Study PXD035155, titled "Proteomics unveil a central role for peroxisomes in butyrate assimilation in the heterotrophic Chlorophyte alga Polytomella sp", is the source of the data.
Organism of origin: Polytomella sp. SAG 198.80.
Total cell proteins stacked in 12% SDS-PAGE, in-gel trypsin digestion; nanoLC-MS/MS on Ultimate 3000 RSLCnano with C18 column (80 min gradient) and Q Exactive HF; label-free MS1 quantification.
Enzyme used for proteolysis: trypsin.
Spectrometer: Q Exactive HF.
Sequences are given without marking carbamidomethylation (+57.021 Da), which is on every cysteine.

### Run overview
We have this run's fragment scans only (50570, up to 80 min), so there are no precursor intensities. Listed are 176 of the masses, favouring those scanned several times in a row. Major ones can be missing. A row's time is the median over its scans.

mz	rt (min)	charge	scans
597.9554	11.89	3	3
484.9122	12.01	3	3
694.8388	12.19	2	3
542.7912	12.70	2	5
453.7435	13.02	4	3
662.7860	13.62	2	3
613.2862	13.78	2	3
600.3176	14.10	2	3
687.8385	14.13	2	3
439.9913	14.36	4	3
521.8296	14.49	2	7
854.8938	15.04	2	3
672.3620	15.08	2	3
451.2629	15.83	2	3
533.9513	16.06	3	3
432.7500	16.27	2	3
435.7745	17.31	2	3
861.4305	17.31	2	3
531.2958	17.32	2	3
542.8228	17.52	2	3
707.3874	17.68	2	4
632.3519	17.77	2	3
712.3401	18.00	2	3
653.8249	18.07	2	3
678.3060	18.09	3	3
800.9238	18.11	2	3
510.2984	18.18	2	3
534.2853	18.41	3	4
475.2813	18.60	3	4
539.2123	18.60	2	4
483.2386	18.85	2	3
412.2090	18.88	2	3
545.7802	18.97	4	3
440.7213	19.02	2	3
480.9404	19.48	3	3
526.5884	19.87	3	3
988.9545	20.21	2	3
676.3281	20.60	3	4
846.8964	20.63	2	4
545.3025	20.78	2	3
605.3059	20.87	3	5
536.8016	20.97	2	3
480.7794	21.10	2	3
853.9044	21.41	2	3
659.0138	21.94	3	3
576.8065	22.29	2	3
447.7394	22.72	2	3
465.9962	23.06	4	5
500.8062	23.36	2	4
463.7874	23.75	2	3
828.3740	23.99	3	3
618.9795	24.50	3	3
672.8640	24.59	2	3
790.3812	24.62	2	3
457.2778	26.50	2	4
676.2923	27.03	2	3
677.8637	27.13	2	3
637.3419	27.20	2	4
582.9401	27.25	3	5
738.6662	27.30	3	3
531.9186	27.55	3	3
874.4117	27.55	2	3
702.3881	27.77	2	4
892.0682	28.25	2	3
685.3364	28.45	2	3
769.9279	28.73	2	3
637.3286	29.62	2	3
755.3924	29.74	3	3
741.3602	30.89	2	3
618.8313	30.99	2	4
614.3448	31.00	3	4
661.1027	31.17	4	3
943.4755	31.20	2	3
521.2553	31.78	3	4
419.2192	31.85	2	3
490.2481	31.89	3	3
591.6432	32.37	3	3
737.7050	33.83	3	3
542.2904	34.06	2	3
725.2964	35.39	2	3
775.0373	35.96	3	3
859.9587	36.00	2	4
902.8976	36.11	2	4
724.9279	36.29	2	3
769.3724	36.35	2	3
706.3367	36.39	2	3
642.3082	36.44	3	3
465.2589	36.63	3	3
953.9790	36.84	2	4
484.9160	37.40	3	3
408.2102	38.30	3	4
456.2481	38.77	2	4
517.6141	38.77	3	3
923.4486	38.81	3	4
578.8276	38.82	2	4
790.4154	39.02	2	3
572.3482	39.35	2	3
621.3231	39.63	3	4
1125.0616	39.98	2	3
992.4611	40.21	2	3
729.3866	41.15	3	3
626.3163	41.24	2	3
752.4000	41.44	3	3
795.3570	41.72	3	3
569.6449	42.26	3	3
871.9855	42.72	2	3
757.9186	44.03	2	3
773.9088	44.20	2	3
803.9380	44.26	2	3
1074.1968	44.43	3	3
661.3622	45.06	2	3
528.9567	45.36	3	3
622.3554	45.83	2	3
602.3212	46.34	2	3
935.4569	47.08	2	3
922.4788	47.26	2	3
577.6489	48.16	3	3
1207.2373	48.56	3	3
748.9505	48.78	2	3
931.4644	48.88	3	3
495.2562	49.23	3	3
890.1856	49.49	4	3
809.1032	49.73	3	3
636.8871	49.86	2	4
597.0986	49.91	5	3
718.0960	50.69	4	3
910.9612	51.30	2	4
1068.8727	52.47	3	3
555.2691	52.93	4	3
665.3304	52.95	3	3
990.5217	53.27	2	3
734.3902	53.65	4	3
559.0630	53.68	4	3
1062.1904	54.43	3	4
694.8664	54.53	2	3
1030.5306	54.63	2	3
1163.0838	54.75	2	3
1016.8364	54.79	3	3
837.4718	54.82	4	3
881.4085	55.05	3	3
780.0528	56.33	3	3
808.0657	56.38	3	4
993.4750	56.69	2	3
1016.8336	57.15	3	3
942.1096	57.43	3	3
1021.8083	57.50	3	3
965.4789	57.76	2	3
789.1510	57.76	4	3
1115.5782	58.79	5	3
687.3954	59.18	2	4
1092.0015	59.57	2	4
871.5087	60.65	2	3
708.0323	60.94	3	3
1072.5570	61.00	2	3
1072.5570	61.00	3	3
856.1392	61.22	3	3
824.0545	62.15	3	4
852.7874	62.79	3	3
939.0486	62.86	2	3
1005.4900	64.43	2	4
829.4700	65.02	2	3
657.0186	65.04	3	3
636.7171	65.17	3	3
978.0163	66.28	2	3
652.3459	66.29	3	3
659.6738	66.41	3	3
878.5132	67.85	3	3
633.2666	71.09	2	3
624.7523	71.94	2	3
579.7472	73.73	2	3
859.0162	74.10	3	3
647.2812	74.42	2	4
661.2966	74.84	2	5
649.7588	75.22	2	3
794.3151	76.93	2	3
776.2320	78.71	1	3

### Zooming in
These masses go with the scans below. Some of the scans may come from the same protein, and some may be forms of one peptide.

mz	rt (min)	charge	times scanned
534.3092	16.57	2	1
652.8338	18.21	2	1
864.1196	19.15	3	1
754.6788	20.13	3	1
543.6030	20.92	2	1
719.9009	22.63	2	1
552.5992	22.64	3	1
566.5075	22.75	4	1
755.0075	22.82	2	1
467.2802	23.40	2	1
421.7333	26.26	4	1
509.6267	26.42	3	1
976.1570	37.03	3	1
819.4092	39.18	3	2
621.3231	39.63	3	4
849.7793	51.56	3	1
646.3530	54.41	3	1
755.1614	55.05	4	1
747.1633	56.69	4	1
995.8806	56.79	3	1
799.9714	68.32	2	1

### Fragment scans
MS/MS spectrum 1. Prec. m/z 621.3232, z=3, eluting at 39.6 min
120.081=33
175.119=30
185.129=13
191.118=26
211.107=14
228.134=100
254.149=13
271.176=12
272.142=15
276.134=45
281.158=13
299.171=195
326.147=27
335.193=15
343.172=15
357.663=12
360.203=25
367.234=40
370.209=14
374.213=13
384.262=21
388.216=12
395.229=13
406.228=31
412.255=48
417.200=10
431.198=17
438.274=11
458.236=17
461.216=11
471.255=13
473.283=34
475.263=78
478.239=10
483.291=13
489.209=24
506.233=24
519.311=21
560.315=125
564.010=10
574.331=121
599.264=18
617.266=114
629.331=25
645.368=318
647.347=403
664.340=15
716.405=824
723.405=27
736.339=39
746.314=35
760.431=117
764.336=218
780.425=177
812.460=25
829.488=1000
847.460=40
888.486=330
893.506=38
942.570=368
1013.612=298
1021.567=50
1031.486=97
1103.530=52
Candidates, best first:
1. STHYQFPIGAISSIANR, very strong, 99%
Protein: Uncharacterized protein (PPAR00522_LOCUS21716, A0A7S0YT11, Polytomella parva)
Identified fragments: 120.08 -> imm. F, 175.12 -> y1, 299.17 -> internal-IAN, 326.15 -> b3, 343.17 -> y3-NH3, 360.20 -> y3, 431.20 -> b7^2, 461.22 -> a4, 473.28 -> y4, 489.21 -> b4, 560.32 -> y5, 617.27 -> b5, 629.33 -> y6-H2O, 647.35 -> y6, 736.34 -> a6, 760.43 -> y7, 764.34 -> b6, 888.49 -> y9, 1031.49 -> b9

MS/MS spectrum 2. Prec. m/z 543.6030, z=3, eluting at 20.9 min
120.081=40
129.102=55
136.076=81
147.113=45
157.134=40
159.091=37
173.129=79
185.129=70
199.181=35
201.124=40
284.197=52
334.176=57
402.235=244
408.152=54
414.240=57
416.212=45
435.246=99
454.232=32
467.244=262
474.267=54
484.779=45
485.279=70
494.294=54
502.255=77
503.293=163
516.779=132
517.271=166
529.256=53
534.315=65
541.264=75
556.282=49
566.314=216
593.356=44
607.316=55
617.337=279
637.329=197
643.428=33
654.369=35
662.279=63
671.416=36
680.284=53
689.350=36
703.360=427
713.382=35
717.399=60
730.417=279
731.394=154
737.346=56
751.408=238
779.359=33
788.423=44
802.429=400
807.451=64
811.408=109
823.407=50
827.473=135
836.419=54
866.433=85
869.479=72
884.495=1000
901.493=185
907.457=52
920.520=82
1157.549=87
Candidates, best first:
1. ANWVSYAVAHHMNK isolated at M+1, weak, 60%
2. AN(deam)WVSYAVAHHMNK, very weak, 10%
A deamidated peptide is hard to tell from a heavier isotope of the unmodified one.
Protein: Uncharacterized protein (PPAR00522_LOCUS9588, A0A7S0UW67, Polytomella parva), if the peptide is right
Identified fragments, assuming the first: 129.10 -> y1-H2O, 136.08 -> imm. Y, 147.11 -> y1, 159.09 -> imm. W, 454.23 -> y8^2, 529.26 -> y4, 541.26 -> b10-H2O^2, 737.35 -> y6, 836.42 -> y7, 907.46 -> y8, 1157.55 -> y10

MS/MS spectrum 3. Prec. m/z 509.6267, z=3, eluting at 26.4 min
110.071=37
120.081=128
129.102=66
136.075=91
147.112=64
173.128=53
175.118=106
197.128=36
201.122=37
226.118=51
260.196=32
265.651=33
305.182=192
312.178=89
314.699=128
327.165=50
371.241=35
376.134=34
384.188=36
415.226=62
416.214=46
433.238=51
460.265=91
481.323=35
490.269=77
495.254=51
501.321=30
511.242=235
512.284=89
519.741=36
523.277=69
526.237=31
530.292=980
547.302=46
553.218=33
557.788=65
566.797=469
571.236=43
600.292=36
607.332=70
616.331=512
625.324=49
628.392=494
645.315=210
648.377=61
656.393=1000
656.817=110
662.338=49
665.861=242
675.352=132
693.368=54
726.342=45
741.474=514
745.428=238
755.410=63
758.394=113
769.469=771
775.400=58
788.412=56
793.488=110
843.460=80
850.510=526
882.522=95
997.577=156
Candidates, best first:
1. FGVRPVILDPQTGK, very strong, 99%
Protein: acetate--CoA ligase (A6XGS5, Polytomella parva)
Identified fragments: 120.08 -> imm. F, 129.10 -> y1-H2O, 147.11 -> y1, 197.13 -> internal-PV, 226.12 -> internal-PQ, 265.65 -> y5^2, 305.18 -> y3, 327.17 -> internal-PQT, 384.19 -> internal-PQTG, 415.23 -> y4-H2O, 416.21 -> y4-NH3, 433.24 -> y4, 460.27 -> b4, 512.28 -> y5-H2O, 530.29 -> y5, 628.39 -> a6, 645.32 -> y6, 656.39 -> b6, 741.47 -> a7, 758.39 -> y7, 769.47 -> b7, 997.58 -> b9

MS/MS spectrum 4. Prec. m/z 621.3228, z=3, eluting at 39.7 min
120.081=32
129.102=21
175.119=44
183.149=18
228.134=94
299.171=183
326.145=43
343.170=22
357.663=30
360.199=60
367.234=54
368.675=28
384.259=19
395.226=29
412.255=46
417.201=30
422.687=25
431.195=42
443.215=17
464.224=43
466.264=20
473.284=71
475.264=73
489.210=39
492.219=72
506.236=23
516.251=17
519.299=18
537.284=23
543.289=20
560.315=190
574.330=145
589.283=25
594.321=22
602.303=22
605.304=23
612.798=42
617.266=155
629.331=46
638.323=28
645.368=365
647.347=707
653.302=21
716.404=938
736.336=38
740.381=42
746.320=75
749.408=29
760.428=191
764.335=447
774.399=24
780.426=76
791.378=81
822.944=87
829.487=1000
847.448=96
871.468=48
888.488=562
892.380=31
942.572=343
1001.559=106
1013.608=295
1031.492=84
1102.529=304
The same precursor as scan 1 and at about the same time. Recurring here: scan 1's b9, y1, y3, y4, y5, y6, y7 and y9.
Candidates, best first:
1. STHYQFPIGAISSIANR, very strong, 99%
Protein: Uncharacterized protein (PPAR00522_LOCUS21716, A0A7S0YT11, Polytomella parva)
Identified fragments: 120.08 -> imm. F, 175.12 -> y1, 299.17 -> internal-IAN, 326.15 -> b3, 343.17 -> y3-NH3, 360.20 -> y3, 422.69 -> b7-NH3^2, 431.20 -> b7^2, 473.28 -> y4, 489.21 -> b4, 516.25 -> b9^2, 543.29 -> y5-NH3, 560.32 -> y5, 617.27 -> b5, 629.33 -> y6-H2O, 647.35 -> y6, 736.34 -> a6, 746.32 -> b6-H2O, 760.43 -> y7, 764.34 -> b6, 871.47 -> y9-NH3, 888.49 -> y9, 1031.49 -> b9, 1102.53 -> b10

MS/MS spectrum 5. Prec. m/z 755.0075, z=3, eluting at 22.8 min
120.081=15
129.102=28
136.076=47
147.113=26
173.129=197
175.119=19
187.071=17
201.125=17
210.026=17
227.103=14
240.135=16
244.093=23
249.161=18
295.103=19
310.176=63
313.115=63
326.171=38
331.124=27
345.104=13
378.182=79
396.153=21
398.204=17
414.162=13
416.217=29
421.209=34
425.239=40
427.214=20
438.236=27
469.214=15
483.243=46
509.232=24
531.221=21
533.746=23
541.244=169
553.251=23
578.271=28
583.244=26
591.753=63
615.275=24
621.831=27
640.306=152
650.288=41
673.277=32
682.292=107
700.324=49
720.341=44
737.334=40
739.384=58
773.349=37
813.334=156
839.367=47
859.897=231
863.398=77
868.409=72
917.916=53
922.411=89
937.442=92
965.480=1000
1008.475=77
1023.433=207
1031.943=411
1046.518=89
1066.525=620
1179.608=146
Candidates, best first:
1. TVNN(deam)DHDRFQATYFDQYK, weak, 50%
2. TVN(deam)NDHDRFQATYFDQYK, weak, 45%
These differ only in where the modification sits.
Protein: acetate--CoA ligase (A6XGS5, Polytomella parva)
Identified fragments, assuming the first: 120.08 -> imm. F, 129.10 -> y1-H2O, 136.08 -> imm. Y, 147.11 -> y1, 173.13 -> a2, 201.13 -> b2, 310.18 -> y2, 345.10 -> internal-NN(deam)D, 421.21 -> y3-NH3, 438.24 -> y3, 509.23 -> y8-H2O^2, 650.29 -> b11^2, 682.29 -> b6, 700.32 -> y5, 773.35 -> b13-H2O^2, 859.90 -> y13^2, 863.40 -> y6, 1023.43 -> y16-NH3^2, 1031.94 -> y16^2

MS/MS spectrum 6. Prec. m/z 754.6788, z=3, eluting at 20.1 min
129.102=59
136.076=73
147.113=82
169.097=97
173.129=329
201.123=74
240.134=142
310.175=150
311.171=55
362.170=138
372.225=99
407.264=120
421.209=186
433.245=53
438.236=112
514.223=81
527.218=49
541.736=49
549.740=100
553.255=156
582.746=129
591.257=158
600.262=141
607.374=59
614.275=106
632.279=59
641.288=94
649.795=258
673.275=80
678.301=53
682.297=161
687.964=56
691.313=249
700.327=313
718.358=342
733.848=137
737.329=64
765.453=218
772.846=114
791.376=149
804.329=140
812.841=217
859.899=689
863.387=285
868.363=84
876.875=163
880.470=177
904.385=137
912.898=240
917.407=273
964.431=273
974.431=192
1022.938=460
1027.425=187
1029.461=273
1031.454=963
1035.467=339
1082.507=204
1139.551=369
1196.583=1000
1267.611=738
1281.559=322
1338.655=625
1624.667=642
Candidates, best first:
1. TVNNDHDRFQATYFDQYK, very strong, 99%
Protein: acetate--CoA ligase (A6XGS5, Polytomella parva)
Identified fragments: 129.10 -> y1-H2O, 136.08 -> imm. Y, 147.11 -> y1, 173.13 -> a2, 201.12 -> b2, 310.18 -> y2, 421.21 -> y3-NH3, 438.24 -> y3, 527.22 -> b5-NH3, 541.74 -> b9-NH3^2, 553.26 -> y4, 614.28 -> b10^2, 641.29 -> b11-NH3^2, 649.80 -> b11^2, 691.31 -> b12-H2O^2, 700.33 -> y5, 733.85 -> y11^2, 772.85 -> b13-H2O^2, 791.38 -> y12^2, 859.90 -> y13^2, 863.39 -> y6, 904.39 -> b15-NH3^2, 912.90 -> b15^2, 917.41 -> y14^2, 964.43 -> y7, 974.43 -> y15^2, 1022.94 -> y16-NH3^2, 1031.45 -> y16^2, 1035.47 -> y8, 1281.56 -> b11-NH3
Further peaks fit a co-eluting peptide: APAAGGSDDGTTVFIK, 2+, precursor 753.87. Ions: 169.10 -> b2, 240.13 -> b3, 311.17 -> b4, 407.26 -> y3, 765.45 -> y7, 880.47 -> y8, 1139.55 -> y11, 1196.58 -> y12, 1267.61 -> y13, 1338.66 -> y14

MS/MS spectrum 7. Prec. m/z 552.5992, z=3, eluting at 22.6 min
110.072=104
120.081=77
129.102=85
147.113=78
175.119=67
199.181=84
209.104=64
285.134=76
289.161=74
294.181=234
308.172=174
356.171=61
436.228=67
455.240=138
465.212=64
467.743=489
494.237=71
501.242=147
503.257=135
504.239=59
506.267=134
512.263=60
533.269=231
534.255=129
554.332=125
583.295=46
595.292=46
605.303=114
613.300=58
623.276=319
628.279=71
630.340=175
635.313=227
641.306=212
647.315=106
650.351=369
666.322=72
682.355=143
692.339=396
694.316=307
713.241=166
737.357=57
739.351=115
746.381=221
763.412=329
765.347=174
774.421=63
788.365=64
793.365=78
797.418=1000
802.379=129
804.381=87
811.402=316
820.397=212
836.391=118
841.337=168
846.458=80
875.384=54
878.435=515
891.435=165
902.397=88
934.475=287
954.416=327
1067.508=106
Candidates, best first:
1. HAGDLEAAAQSVEMAR, very strong, 99%
Protein: Uncharacterized protein (PPAR00522_LOCUS9588, A0A7S0UW67, Polytomella parva)
Identified fragments: 110.07 -> imm. H, 175.12 -> y1, 209.10 -> b2, 494.24 -> b5, 605.30 -> y5, 623.28 -> b6, 666.32 -> a7, 692.34 -> y6, 694.32 -> b7, 737.36 -> a8, 765.35 -> b8, 802.38 -> y7-H2O, 820.40 -> y7, 836.39 -> b9, 891.44 -> y8

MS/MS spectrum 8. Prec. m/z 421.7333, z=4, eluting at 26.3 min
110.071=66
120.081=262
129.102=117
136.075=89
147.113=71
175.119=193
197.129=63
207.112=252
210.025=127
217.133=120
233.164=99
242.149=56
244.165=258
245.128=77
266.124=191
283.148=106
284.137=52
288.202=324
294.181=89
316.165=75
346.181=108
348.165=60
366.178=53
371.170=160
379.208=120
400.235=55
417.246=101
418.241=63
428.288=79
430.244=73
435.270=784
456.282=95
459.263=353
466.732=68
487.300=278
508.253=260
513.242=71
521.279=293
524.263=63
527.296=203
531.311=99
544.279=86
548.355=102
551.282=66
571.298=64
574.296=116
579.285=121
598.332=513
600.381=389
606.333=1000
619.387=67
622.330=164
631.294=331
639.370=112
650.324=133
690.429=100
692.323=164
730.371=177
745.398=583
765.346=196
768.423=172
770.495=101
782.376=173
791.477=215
Candidates, best first:
1. AGHIEAADKTAALFLR, very strong, 99%
Protein: Uncharacterized protein (PPAR00522_LOCUS9588, A0A7S0UW67, Polytomella parva)
Identified fragments: 110.07 -> imm. H, 120.08 -> imm. F, 175.12 -> y1, 266.12 -> b3, 288.20 -> y2, 379.21 -> b4, 418.24 -> y3-NH3, 435.27 -> y3, 508.25 -> b5, 524.26 -> b11-H2O^2, 548.36 -> y4, 579.29 -> b6, 619.39 -> y5, 622.33 -> a7, 650.32 -> b7, 690.43 -> y6, 765.35 -> b8, 791.48 -> y7

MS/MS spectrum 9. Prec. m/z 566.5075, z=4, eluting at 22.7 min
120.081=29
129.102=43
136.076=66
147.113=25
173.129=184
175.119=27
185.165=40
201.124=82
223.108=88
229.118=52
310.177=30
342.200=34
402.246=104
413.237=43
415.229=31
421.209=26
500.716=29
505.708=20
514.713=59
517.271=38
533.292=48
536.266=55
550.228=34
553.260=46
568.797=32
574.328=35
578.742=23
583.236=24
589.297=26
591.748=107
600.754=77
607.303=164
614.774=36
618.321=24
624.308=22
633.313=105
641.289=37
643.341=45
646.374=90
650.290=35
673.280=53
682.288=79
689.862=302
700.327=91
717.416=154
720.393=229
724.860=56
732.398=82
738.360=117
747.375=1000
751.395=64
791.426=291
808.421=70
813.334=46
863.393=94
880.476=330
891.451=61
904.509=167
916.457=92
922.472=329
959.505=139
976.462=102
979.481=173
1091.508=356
Candidates, best first:
1. TVN(deam)NDHDRFQATYFDQYK, weak, 40%
2. TVNN(deam)DHDRFQATYFDQYK, weak, 40%
These differ only in where the modification sits.
Protein: acetate--CoA ligase (A6XGS5, Polytomella parva), if the peptide is right
Identified fragments, assuming the first: 120.08 -> imm. F, 129.10 -> y1-H2O, 136.08 -> imm. Y, 147.11 -> y1, 173.13 -> a2, 201.12 -> b2, 310.18 -> y2, 421.21 -> y3-NH3, 553.26 -> y4, 614.77 -> b10^2, 641.29 -> b11-H2O^2, 650.29 -> b11^2, 682.29 -> b6, 700.33 -> y5, 724.86 -> y11-H2O^2, 863.39 -> y6

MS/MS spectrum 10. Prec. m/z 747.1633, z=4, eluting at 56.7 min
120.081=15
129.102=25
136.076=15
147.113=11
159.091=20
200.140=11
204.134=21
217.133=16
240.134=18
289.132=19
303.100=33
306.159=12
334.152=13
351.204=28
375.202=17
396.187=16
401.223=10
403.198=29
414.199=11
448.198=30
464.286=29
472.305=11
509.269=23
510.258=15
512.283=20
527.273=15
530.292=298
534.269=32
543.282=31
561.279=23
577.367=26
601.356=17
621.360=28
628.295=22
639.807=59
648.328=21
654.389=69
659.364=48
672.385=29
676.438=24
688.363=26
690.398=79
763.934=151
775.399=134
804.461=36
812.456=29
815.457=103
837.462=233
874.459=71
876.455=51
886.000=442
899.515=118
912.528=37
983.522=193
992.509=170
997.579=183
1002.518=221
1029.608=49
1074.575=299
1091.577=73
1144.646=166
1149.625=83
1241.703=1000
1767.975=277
Candidates, best first:
1. WFNLKPGSATLPFFGVRPVILDPQTGK, strong, 90%
Protein: acetate--CoA ligase (A6XGS5, Polytomella parva)
Identified fragments: 120.08 -> imm. F, 129.10 -> y1-H2O, 147.11 -> y1, 159.09 -> imm. W, 204.13 -> y2, 306.16 -> a2, 334.15 -> b2, 375.20 -> internal-FNL, 414.20 -> internal-PGSAT, 448.20 -> b3, 512.28 -> y5-H2O, 530.29 -> y5, 543.28 -> b4-H2O, 561.28 -> b4, 628.30 -> y6-NH3, 690.40 -> y13^2, 763.93 -> y14^2, 837.46 -> y15^2, 886.00 -> y16^2, 983.52 -> b9-H2O

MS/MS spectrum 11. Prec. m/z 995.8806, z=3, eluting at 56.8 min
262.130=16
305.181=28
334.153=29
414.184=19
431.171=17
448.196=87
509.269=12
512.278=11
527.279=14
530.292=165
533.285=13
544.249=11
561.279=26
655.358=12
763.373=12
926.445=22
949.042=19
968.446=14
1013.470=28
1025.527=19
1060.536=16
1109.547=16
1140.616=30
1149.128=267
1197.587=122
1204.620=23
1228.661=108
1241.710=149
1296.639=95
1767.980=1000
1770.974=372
The same neutral mass as scan 10, at another charge and at about the same time. Recurring here: scan 10's b2, b3, b4 and y5.
Candidates, best first:
1. WFNLKPGSATLPFFGVRPVILDPQTGK, strong, 90%
Protein: acetate--CoA ligase (A6XGS5, Polytomella parva)
Identified fragments: 305.18 -> y3, 334.15 -> b2, 431.17 -> b3-NH3, 448.20 -> b3, 512.28 -> y5-H2O, 527.28 -> internal-PGSATL, 530.29 -> y5, 533.29 -> a4, 544.25 -> b4-NH3, 561.28 -> b4, 1140.62 -> y22-NH3^2, 1149.13 -> y22^2, 1228.66 -> b22^2, 1770.97 -> y16

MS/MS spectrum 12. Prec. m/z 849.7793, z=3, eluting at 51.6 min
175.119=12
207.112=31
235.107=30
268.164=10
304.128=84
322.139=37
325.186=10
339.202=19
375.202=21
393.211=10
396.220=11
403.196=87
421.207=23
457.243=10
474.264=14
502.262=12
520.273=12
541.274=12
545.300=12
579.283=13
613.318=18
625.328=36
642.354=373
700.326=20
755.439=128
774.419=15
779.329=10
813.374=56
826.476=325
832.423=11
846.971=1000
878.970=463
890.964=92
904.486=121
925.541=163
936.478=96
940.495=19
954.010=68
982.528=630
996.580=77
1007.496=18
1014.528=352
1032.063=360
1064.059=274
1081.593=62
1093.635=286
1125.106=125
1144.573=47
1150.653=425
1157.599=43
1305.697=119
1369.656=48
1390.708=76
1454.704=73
Candidates, best first: no peptide assigned

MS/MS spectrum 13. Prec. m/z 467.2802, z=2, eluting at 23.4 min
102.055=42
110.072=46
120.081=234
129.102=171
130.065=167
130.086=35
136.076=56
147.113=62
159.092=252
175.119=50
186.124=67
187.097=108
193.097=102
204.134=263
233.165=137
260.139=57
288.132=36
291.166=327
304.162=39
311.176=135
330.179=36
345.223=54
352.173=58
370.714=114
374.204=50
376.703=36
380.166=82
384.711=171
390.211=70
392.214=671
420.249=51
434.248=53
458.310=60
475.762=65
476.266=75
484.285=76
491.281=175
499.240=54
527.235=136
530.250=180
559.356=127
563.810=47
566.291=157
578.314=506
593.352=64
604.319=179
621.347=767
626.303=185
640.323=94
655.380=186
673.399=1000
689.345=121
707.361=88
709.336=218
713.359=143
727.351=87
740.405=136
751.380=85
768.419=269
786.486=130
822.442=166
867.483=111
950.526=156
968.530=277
Candidates, best first:
1. FLNTIAVR, very strong, 99%
Protein: Uncharacterized protein (PPAR00522_LOCUS9588, A0A7S0UW67, Polytomella parva)
Identified fragments: 120.08 -> imm. F, 175.12 -> y1, 233.17 -> a2, 345.22 -> y3, 458.31 -> y4, 559.36 -> y5, 655.38 -> y6-H2O, 673.40 -> y6, 786.49 -> y7
Further peaks fit a co-eluting peptide: KLGANHFVTWESVTSGK, 4+, precursor 466.00. Ions: 147.11 -> y1, 204.13 -> y2, 291.17 -> y3, 392.21 -> y4, 484.29 -> b5, 491.28 -> y5, 578.31 -> y6, 621.35 -> b6, 707.36 -> y7, 768.42 -> b7, 867.48 -> b8, 968.53 -> b9

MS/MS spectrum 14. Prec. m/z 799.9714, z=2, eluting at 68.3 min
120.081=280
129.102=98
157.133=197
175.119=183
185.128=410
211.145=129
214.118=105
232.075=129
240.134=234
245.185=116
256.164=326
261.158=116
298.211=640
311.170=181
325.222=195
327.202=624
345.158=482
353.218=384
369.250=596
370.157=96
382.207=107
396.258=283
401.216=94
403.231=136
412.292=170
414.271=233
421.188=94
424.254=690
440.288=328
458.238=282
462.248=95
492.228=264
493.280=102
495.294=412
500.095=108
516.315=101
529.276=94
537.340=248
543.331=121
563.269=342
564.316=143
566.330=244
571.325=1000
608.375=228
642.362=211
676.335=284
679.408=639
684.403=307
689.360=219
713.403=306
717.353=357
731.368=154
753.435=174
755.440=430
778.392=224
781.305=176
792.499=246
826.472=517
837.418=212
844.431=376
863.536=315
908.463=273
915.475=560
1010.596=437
Candidates, best first:
1. AILAAPAAIAFICALL, very strong, 99%
Protein: Uncharacterized protein (PPAR00522_LOCUS21716, A0A7S0YT11, Polytomella parva)
Identified fragments: 120.08 -> imm. F, 157.13 -> a2, 185.13 -> b2, 240.13 -> internal-AAP, 245.19 -> y2, 256.16 -> internal-LAA, 298.21 -> b3, 311.17 -> internal-AAPA, 327.20 -> internal-AAIA, 345.16 -> internal-ICA, 353.22 -> internal-LAAP, 369.25 -> b4, 403.23 -> internal-AIAF, 412.29 -> a5, 421.19 -> internal-FIC, 424.25 -> internal-PAAIA, 440.29 -> b5, 492.23 -> internal-AFIC, 537.34 -> b6, 571.33 -> internal-PAAIAF, 608.38 -> b7, 679.41 -> b8, 792.50 -> b9, 863.54 -> b10, 1010.60 -> b11

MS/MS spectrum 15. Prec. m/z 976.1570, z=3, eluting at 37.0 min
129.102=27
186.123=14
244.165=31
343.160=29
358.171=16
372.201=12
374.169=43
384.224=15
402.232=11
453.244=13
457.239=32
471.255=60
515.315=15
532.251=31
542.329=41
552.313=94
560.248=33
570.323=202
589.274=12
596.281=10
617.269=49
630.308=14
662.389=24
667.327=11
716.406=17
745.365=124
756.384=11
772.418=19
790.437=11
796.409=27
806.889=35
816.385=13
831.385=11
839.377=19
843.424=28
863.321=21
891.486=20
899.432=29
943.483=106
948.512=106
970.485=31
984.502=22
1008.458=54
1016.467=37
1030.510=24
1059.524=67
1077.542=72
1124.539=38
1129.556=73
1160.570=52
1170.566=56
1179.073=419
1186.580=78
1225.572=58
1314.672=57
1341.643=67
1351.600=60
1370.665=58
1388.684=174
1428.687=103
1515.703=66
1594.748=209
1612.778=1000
Candidates, best first:
1. IGGDKVPEFWGKPSSYTEGTQFLGTPK, very strong, 99%
Protein: Uncharacterized protein (PPAR00522_LOCUS21716, A0A7S0YT11, Polytomella parva)
Identified fragments: 129.10 -> y1-H2O, 186.12 -> internal-GK, 244.17 -> y2, 343.16 -> b4, 358.17 -> internal-GGDK, 372.20 -> internal-WGK, 374.17 -> internal-PEF, 384.22 -> y4-H2O, 402.23 -> y4, 453.24 -> b5-H2O, 471.26 -> b5, 515.32 -> y5, 542.33 -> a6, 552.31 -> b6-H2O, 560.25 -> internal-PEFW, 570.32 -> b6, 617.27 -> internal-PEFWG, 662.39 -> y6, 745.37 -> internal-PEFWGK, 772.42 -> y7-H2O, 790.44 -> y7, 796.41 -> b8, 806.89 -> y15^2, 891.49 -> y8, 899.43 -> y17^2, 943.48 -> b9, 948.51 -> y9, 970.49 -> precursor-NH3^3, 1059.52 -> y10-H2O, 1077.54 -> y10, 1124.54 -> b21-NH3^2, 1129.56 -> b10, 1160.57 -> y11-H2O, 1170.57 -> y21-NH3^2, 1179.07 -> y21^2, 1186.58 -> b11, 1314.67 -> b12, 1341.64 -> y12, 1428.69 -> y13, 1515.70 -> y14, 1594.75 -> y15-H2O, 1612.78 -> y15

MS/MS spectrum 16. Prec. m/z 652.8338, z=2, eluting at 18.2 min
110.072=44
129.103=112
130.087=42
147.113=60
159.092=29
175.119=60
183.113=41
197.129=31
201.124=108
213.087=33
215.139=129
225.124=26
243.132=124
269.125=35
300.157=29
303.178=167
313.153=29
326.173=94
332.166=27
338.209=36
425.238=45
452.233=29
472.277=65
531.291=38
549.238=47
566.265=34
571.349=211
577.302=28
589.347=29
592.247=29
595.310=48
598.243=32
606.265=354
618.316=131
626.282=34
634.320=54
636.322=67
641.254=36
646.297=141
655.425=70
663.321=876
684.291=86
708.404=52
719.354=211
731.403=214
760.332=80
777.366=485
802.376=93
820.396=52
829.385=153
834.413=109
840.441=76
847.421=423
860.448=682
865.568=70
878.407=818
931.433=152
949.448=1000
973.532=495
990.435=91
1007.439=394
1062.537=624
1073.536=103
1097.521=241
Candidates, best first:
1. ELLATNPNNYR, very strong, 99%
Protein: Uncharacterized protein (PPAR00522_LOCUS9588, A0A7S0UW67, Polytomella parva)
Identified fragments: 175.12 -> y1, 215.14 -> a2, 225.12 -> b2-H2O, 243.13 -> b2, 313.15 -> internal-TNP, 332.17 -> y5^2, 338.21 -> b3-H2O, 452.23 -> y3, 549.24 -> y4-NH3, 566.27 -> y4, 646.30 -> y5-NH3, 663.32 -> y5, 760.33 -> y6-NH3, 777.37 -> y6, 878.41 -> y7, 931.43 -> y8-H2O, 949.45 -> y8, 1062.54 -> y9

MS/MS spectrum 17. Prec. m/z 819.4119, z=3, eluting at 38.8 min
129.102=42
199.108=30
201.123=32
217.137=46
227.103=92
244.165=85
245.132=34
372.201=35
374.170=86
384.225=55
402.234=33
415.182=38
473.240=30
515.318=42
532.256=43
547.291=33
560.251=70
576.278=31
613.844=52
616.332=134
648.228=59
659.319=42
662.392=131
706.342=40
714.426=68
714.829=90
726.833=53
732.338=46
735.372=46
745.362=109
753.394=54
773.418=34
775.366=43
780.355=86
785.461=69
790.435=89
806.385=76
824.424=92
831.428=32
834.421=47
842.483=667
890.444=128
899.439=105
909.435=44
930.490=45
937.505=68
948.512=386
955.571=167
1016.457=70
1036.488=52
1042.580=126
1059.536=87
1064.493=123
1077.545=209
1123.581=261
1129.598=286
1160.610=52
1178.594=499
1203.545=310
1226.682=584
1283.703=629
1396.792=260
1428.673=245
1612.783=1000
Compared with scan 15, this peptide measures about 470.24 Da lighter. The peaks in common include scan 15's y5, y6, y7, y9, y10, y13, y15 and y17^2. Moved by the same mass: scan 15's b9 to 473.24 (b4 here), b10 to 659.32 (b5 here).
Candidates, best first:
1. VPEFWGKPSSYTEGTQFLGTPK, very strong, 99%
Protein: Uncharacterized protein (PPAR00522_LOCUS21716, A0A7S0YT11, Polytomella parva)
Identified fragments: 129.10 -> y1-H2O, 244.17 -> y2, 372.20 -> internal-WGK, 374.17 -> internal-PEF, 384.23 -> y4-H2O, 402.23 -> y4, 473.24 -> b4, 515.32 -> y5, 560.25 -> internal-PEFW, 659.32 -> b5, 662.39 -> y6, 706.34 -> y13-NH3^2, 745.36 -> internal-PEFWGK, 773.42 -> y7-NH3, 790.44 -> y7, 890.44 -> y17-H2O^2, 899.44 -> y17^2, 930.49 -> y9-H2O, 948.51 -> y9, 1059.54 -> y10-H2O, 1077.55 -> y10, 1160.61 -> y11-H2O, 1178.59 -> y11, 1428.67 -> y13, 1612.78 -> y15

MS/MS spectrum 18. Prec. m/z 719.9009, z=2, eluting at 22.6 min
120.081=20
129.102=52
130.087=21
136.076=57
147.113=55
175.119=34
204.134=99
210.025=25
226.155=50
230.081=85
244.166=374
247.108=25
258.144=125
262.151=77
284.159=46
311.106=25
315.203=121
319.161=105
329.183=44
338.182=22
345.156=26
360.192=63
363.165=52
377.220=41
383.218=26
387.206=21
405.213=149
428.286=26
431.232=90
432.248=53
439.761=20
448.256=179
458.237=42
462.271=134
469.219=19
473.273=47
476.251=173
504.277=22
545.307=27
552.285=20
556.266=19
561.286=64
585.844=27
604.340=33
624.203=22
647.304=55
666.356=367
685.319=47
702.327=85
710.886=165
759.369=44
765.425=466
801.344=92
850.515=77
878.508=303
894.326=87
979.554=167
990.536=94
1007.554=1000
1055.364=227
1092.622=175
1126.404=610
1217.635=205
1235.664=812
Candidates, best first:
1. RPLSPDVIEIDGK, very strong, 99%
Protein: Uncharacterized protein (PPAR00522_LOCUS21716, A0A7S0YT11, Polytomella parva)
Identified fragments: 129.10 -> y1-H2O, 130.09 -> y1-NH3, 147.11 -> y1, 204.13 -> y2, 319.16 -> y3, 383.22 -> b7^2, 432.25 -> y4, 439.76 -> b8^2, 504.28 -> b9^2, 561.29 -> y5, 666.36 -> b6, 710.89 -> precursor-H2O^2, 765.43 -> b7, 850.52 -> a8, 878.51 -> b8, 979.55 -> a9, 990.54 -> b9-NH3, 1007.55 -> b9, 1235.66 -> b11

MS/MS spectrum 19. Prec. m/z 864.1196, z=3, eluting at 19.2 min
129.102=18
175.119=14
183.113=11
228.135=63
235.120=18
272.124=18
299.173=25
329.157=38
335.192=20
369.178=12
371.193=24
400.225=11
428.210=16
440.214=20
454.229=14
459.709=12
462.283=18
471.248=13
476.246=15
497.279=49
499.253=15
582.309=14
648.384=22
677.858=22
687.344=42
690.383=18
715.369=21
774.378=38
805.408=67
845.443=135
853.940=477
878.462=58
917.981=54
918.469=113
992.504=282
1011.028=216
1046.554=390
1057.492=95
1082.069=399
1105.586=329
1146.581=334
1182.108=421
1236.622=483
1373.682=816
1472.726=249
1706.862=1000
Candidates, best first: no peptide assigned

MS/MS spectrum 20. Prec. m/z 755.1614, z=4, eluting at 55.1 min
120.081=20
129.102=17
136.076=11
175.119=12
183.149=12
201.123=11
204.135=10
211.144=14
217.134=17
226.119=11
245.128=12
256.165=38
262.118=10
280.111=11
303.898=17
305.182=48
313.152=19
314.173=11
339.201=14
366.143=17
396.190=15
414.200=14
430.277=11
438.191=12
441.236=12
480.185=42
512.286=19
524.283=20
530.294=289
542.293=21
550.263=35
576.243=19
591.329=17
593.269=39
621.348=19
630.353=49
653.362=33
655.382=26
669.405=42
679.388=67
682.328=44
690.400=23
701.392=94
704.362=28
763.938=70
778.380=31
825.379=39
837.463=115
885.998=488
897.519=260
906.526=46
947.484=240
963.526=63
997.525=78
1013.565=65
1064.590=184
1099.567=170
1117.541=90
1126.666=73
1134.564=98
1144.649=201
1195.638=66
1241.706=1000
Candidates, best first:
1. W(diox)FNLKPGSATLPFFGVRPVILDPQTGK, weak, 40%
Protein: acetate--CoA ligase (A6XGS5, Polytomella parva), if the peptide is right
Identified fragments: 120.08 -> imm. F, 129.10 -> y1-H2O, 204.14 -> y2, 305.18 -> y3, 313.15 -> internal-PGSA, 366.14 -> b2, 414.20 -> internal-PGSAT, 480.19 -> b3, 512.29 -> y5-H2O, 530.29 -> y5, 576.24 -> b4-NH3, 593.27 -> b4, 690.40 -> y13^2, 763.94 -> y14^2, 837.46 -> y15^2, 886.00 -> y16^2, 1117.54 -> b10-NH3, 1134.56 -> b10

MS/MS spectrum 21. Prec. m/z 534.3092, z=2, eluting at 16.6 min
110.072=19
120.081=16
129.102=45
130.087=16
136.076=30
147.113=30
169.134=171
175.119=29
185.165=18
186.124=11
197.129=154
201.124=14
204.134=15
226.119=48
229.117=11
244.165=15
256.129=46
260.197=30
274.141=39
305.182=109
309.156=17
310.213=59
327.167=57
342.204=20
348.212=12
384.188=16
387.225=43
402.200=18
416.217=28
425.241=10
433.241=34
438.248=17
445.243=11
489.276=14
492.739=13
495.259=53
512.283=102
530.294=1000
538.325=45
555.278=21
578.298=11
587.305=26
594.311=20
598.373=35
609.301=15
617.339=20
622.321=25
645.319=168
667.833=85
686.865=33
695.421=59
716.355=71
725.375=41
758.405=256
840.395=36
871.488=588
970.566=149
Relative to scan 3, the neutral mass is about 459.25 Da lighter. Recurring here: that scan's y1, y3, y4, y5, y6 and y7. Moved by the same mass: that scan's b7 to 310.21 (b3 here), b9 to 538.33 (b5 here).
Candidates, best first:
1. PVILDPQTGK, very strong, 99%
Protein: acetate--CoA ligase (A6XGS5, Polytomella parva)
Identified fragments: 129.10 -> y1-H2O, 130.09 -> y1-NH3, 147.11 -> y1, 169.13 -> a2, 186.12 -> y2-H2O, 197.13 -> b2, 201.12 -> internal-LD-CO, 204.13 -> y2, 226.12 -> internal-PQ, 229.12 -> internal-LD, 305.18 -> y3, 309.16 -> internal-PQT-H2O, 310.21 -> b3, 327.17 -> internal-PQT, 342.20 -> internal-ILD, 384.19 -> internal-PQTG, 416.22 -> y4-NH3, 433.24 -> y4, 512.28 -> y5-H2O, 530.29 -> y5, 538.33 -> b5, 645.32 -> y6, 758.41 -> y7, 871.49 -> y8, 970.57 -> y9

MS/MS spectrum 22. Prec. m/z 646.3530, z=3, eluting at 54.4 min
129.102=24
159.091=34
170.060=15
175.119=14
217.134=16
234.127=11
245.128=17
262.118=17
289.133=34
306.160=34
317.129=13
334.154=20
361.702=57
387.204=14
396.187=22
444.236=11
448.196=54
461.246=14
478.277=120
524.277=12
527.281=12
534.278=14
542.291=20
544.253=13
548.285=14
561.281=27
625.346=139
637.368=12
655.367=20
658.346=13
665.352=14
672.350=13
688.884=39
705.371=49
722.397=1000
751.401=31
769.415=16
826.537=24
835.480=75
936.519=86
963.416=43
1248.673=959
Against scan 11, this peptide measures about 1048.58 Da lighter. Shared peaks include scan 11's b2, b3 and b4. Shifted by that mass: scan 11's y16 to 722.40 (y6 here).
Candidates, best first:
1. WFNLKPGSATLPFFGVR, very strong, 99%
Protein: acetate--CoA ligase (A6XGS5, Polytomella parva)
Identified fragments: 159.09 -> imm. W, 175.12 -> y1, 217.13 -> internal-PF-CO, 245.13 -> internal-PF, 262.12 -> internal-FN, 306.16 -> a2, 334.15 -> b2, 361.70 -> y6^2, 448.20 -> b3, 461.25 -> y4-NH3, 478.28 -> y4, 527.28 -> internal-PGSATL, 544.25 -> b4-NH3, 548.29 -> internal-PFFGV, 561.28 -> b4, 625.35 -> y5, 672.35 -> b5-NH3, 688.88 -> y13^2, 705.37 -> y6-NH3, 722.40 -> y6, 835.48 -> y7, 936.52 -> y8, 1248.67 -> y12

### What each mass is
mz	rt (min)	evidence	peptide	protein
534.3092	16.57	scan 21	PVILDPQTGK	acetate--CoA ligase (A6XGS5)
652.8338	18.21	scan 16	ELLATNPNNYR	Uncharacterized protein (A0A7S0UW67)
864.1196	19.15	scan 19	unknown	-
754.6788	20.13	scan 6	TVNNDHDRFQATYFDQYK	acetate--CoA ligase (A6XGS5)
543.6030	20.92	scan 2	ANWVSYAVAHHMNK isolated at M+1 (uncertain)	Uncharacterized protein (A0A7S0UW67), if the peptide is right
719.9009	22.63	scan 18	RPLSPDVIEIDGK	Uncharacterized protein (A0A7S0YT11)
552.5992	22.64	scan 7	HAGDLEAAAQSVEMAR	Uncharacterized protein (A0A7S0UW67)
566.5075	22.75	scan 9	TVN(deam)NDHDRFQATYFDQYK (only a guess)	acetate--CoA ligase (A6XGS5), if the peptide is right
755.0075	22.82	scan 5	TVNN(deam)DHDRFQATYFDQYK (site uncertain)	acetate--CoA ligase (A6XGS5)
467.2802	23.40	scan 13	FLNTIAVR	Uncharacterized protein (A0A7S0UW67)
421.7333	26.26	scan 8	AGHIEAADKTAALFLR	Uncharacterized protein (A0A7S0UW67)
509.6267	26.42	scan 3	FGVRPVILDPQTGK	acetate--CoA ligase (A6XGS5)
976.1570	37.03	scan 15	IGGDKVPEFWGKPSSYTEGTQFLGTPK	Uncharacterized protein (A0A7S0YT11)
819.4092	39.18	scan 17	VPEFWGKPSSYTEGTQFLGTPK	Uncharacterized protein (A0A7S0YT11)
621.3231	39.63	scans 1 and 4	STHYQFPIGAISSIANR	Uncharacterized protein (A0A7S0YT11)
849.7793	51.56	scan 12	unknown	-
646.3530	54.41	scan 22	WFNLKPGSATLPFFGVR	acetate--CoA ligase (A6XGS5)
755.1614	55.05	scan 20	W(diox)FNLKPGSATLPFFGVRPVILDPQTGK (only a guess)	acetate--CoA ligase (A6XGS5), if the peptide is right
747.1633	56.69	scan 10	WFNLKPGSATLPFFGVRPVILDPQTGK	acetate--CoA ligase (A6XGS5)
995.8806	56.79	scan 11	WFNLKPGSATLPFFGVRPVILDPQTGK	acetate--CoA ligase (A6XGS5)
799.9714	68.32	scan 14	AILAAPAAIAFICALL	Uncharacterized protein (A0A7S0YT11)

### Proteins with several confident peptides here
- Scans 1, 4, 14, 15, 17 and 18: 5 peptides of Uncharacterized protein (PPAR00522_LOCUS21716, A0A7S0YT11, Polytomella parva). These scans cover residues 40-66, 75-104 and 190-205 of its 205 residues.
- Scans 3, 5, 6, 10, 11, 21 and 22: 5 peptides of acetate--CoA ligase (A6XGS5, Polytomella parva). These scans cover residues 20-46 and 68-85 of its 239 residues. Scans 9 and 20 may belong here too.
- Scans 7, 8, 13 and 16: 4 peptides of Uncharacterized protein (PPAR00522_LOCUS9588, A0A7S0UW67, Polytomella parva). These scans cover residues 303-313, 552-567, 575-582 and 587-602 of its 746 residues. Scan 2 may belong here too.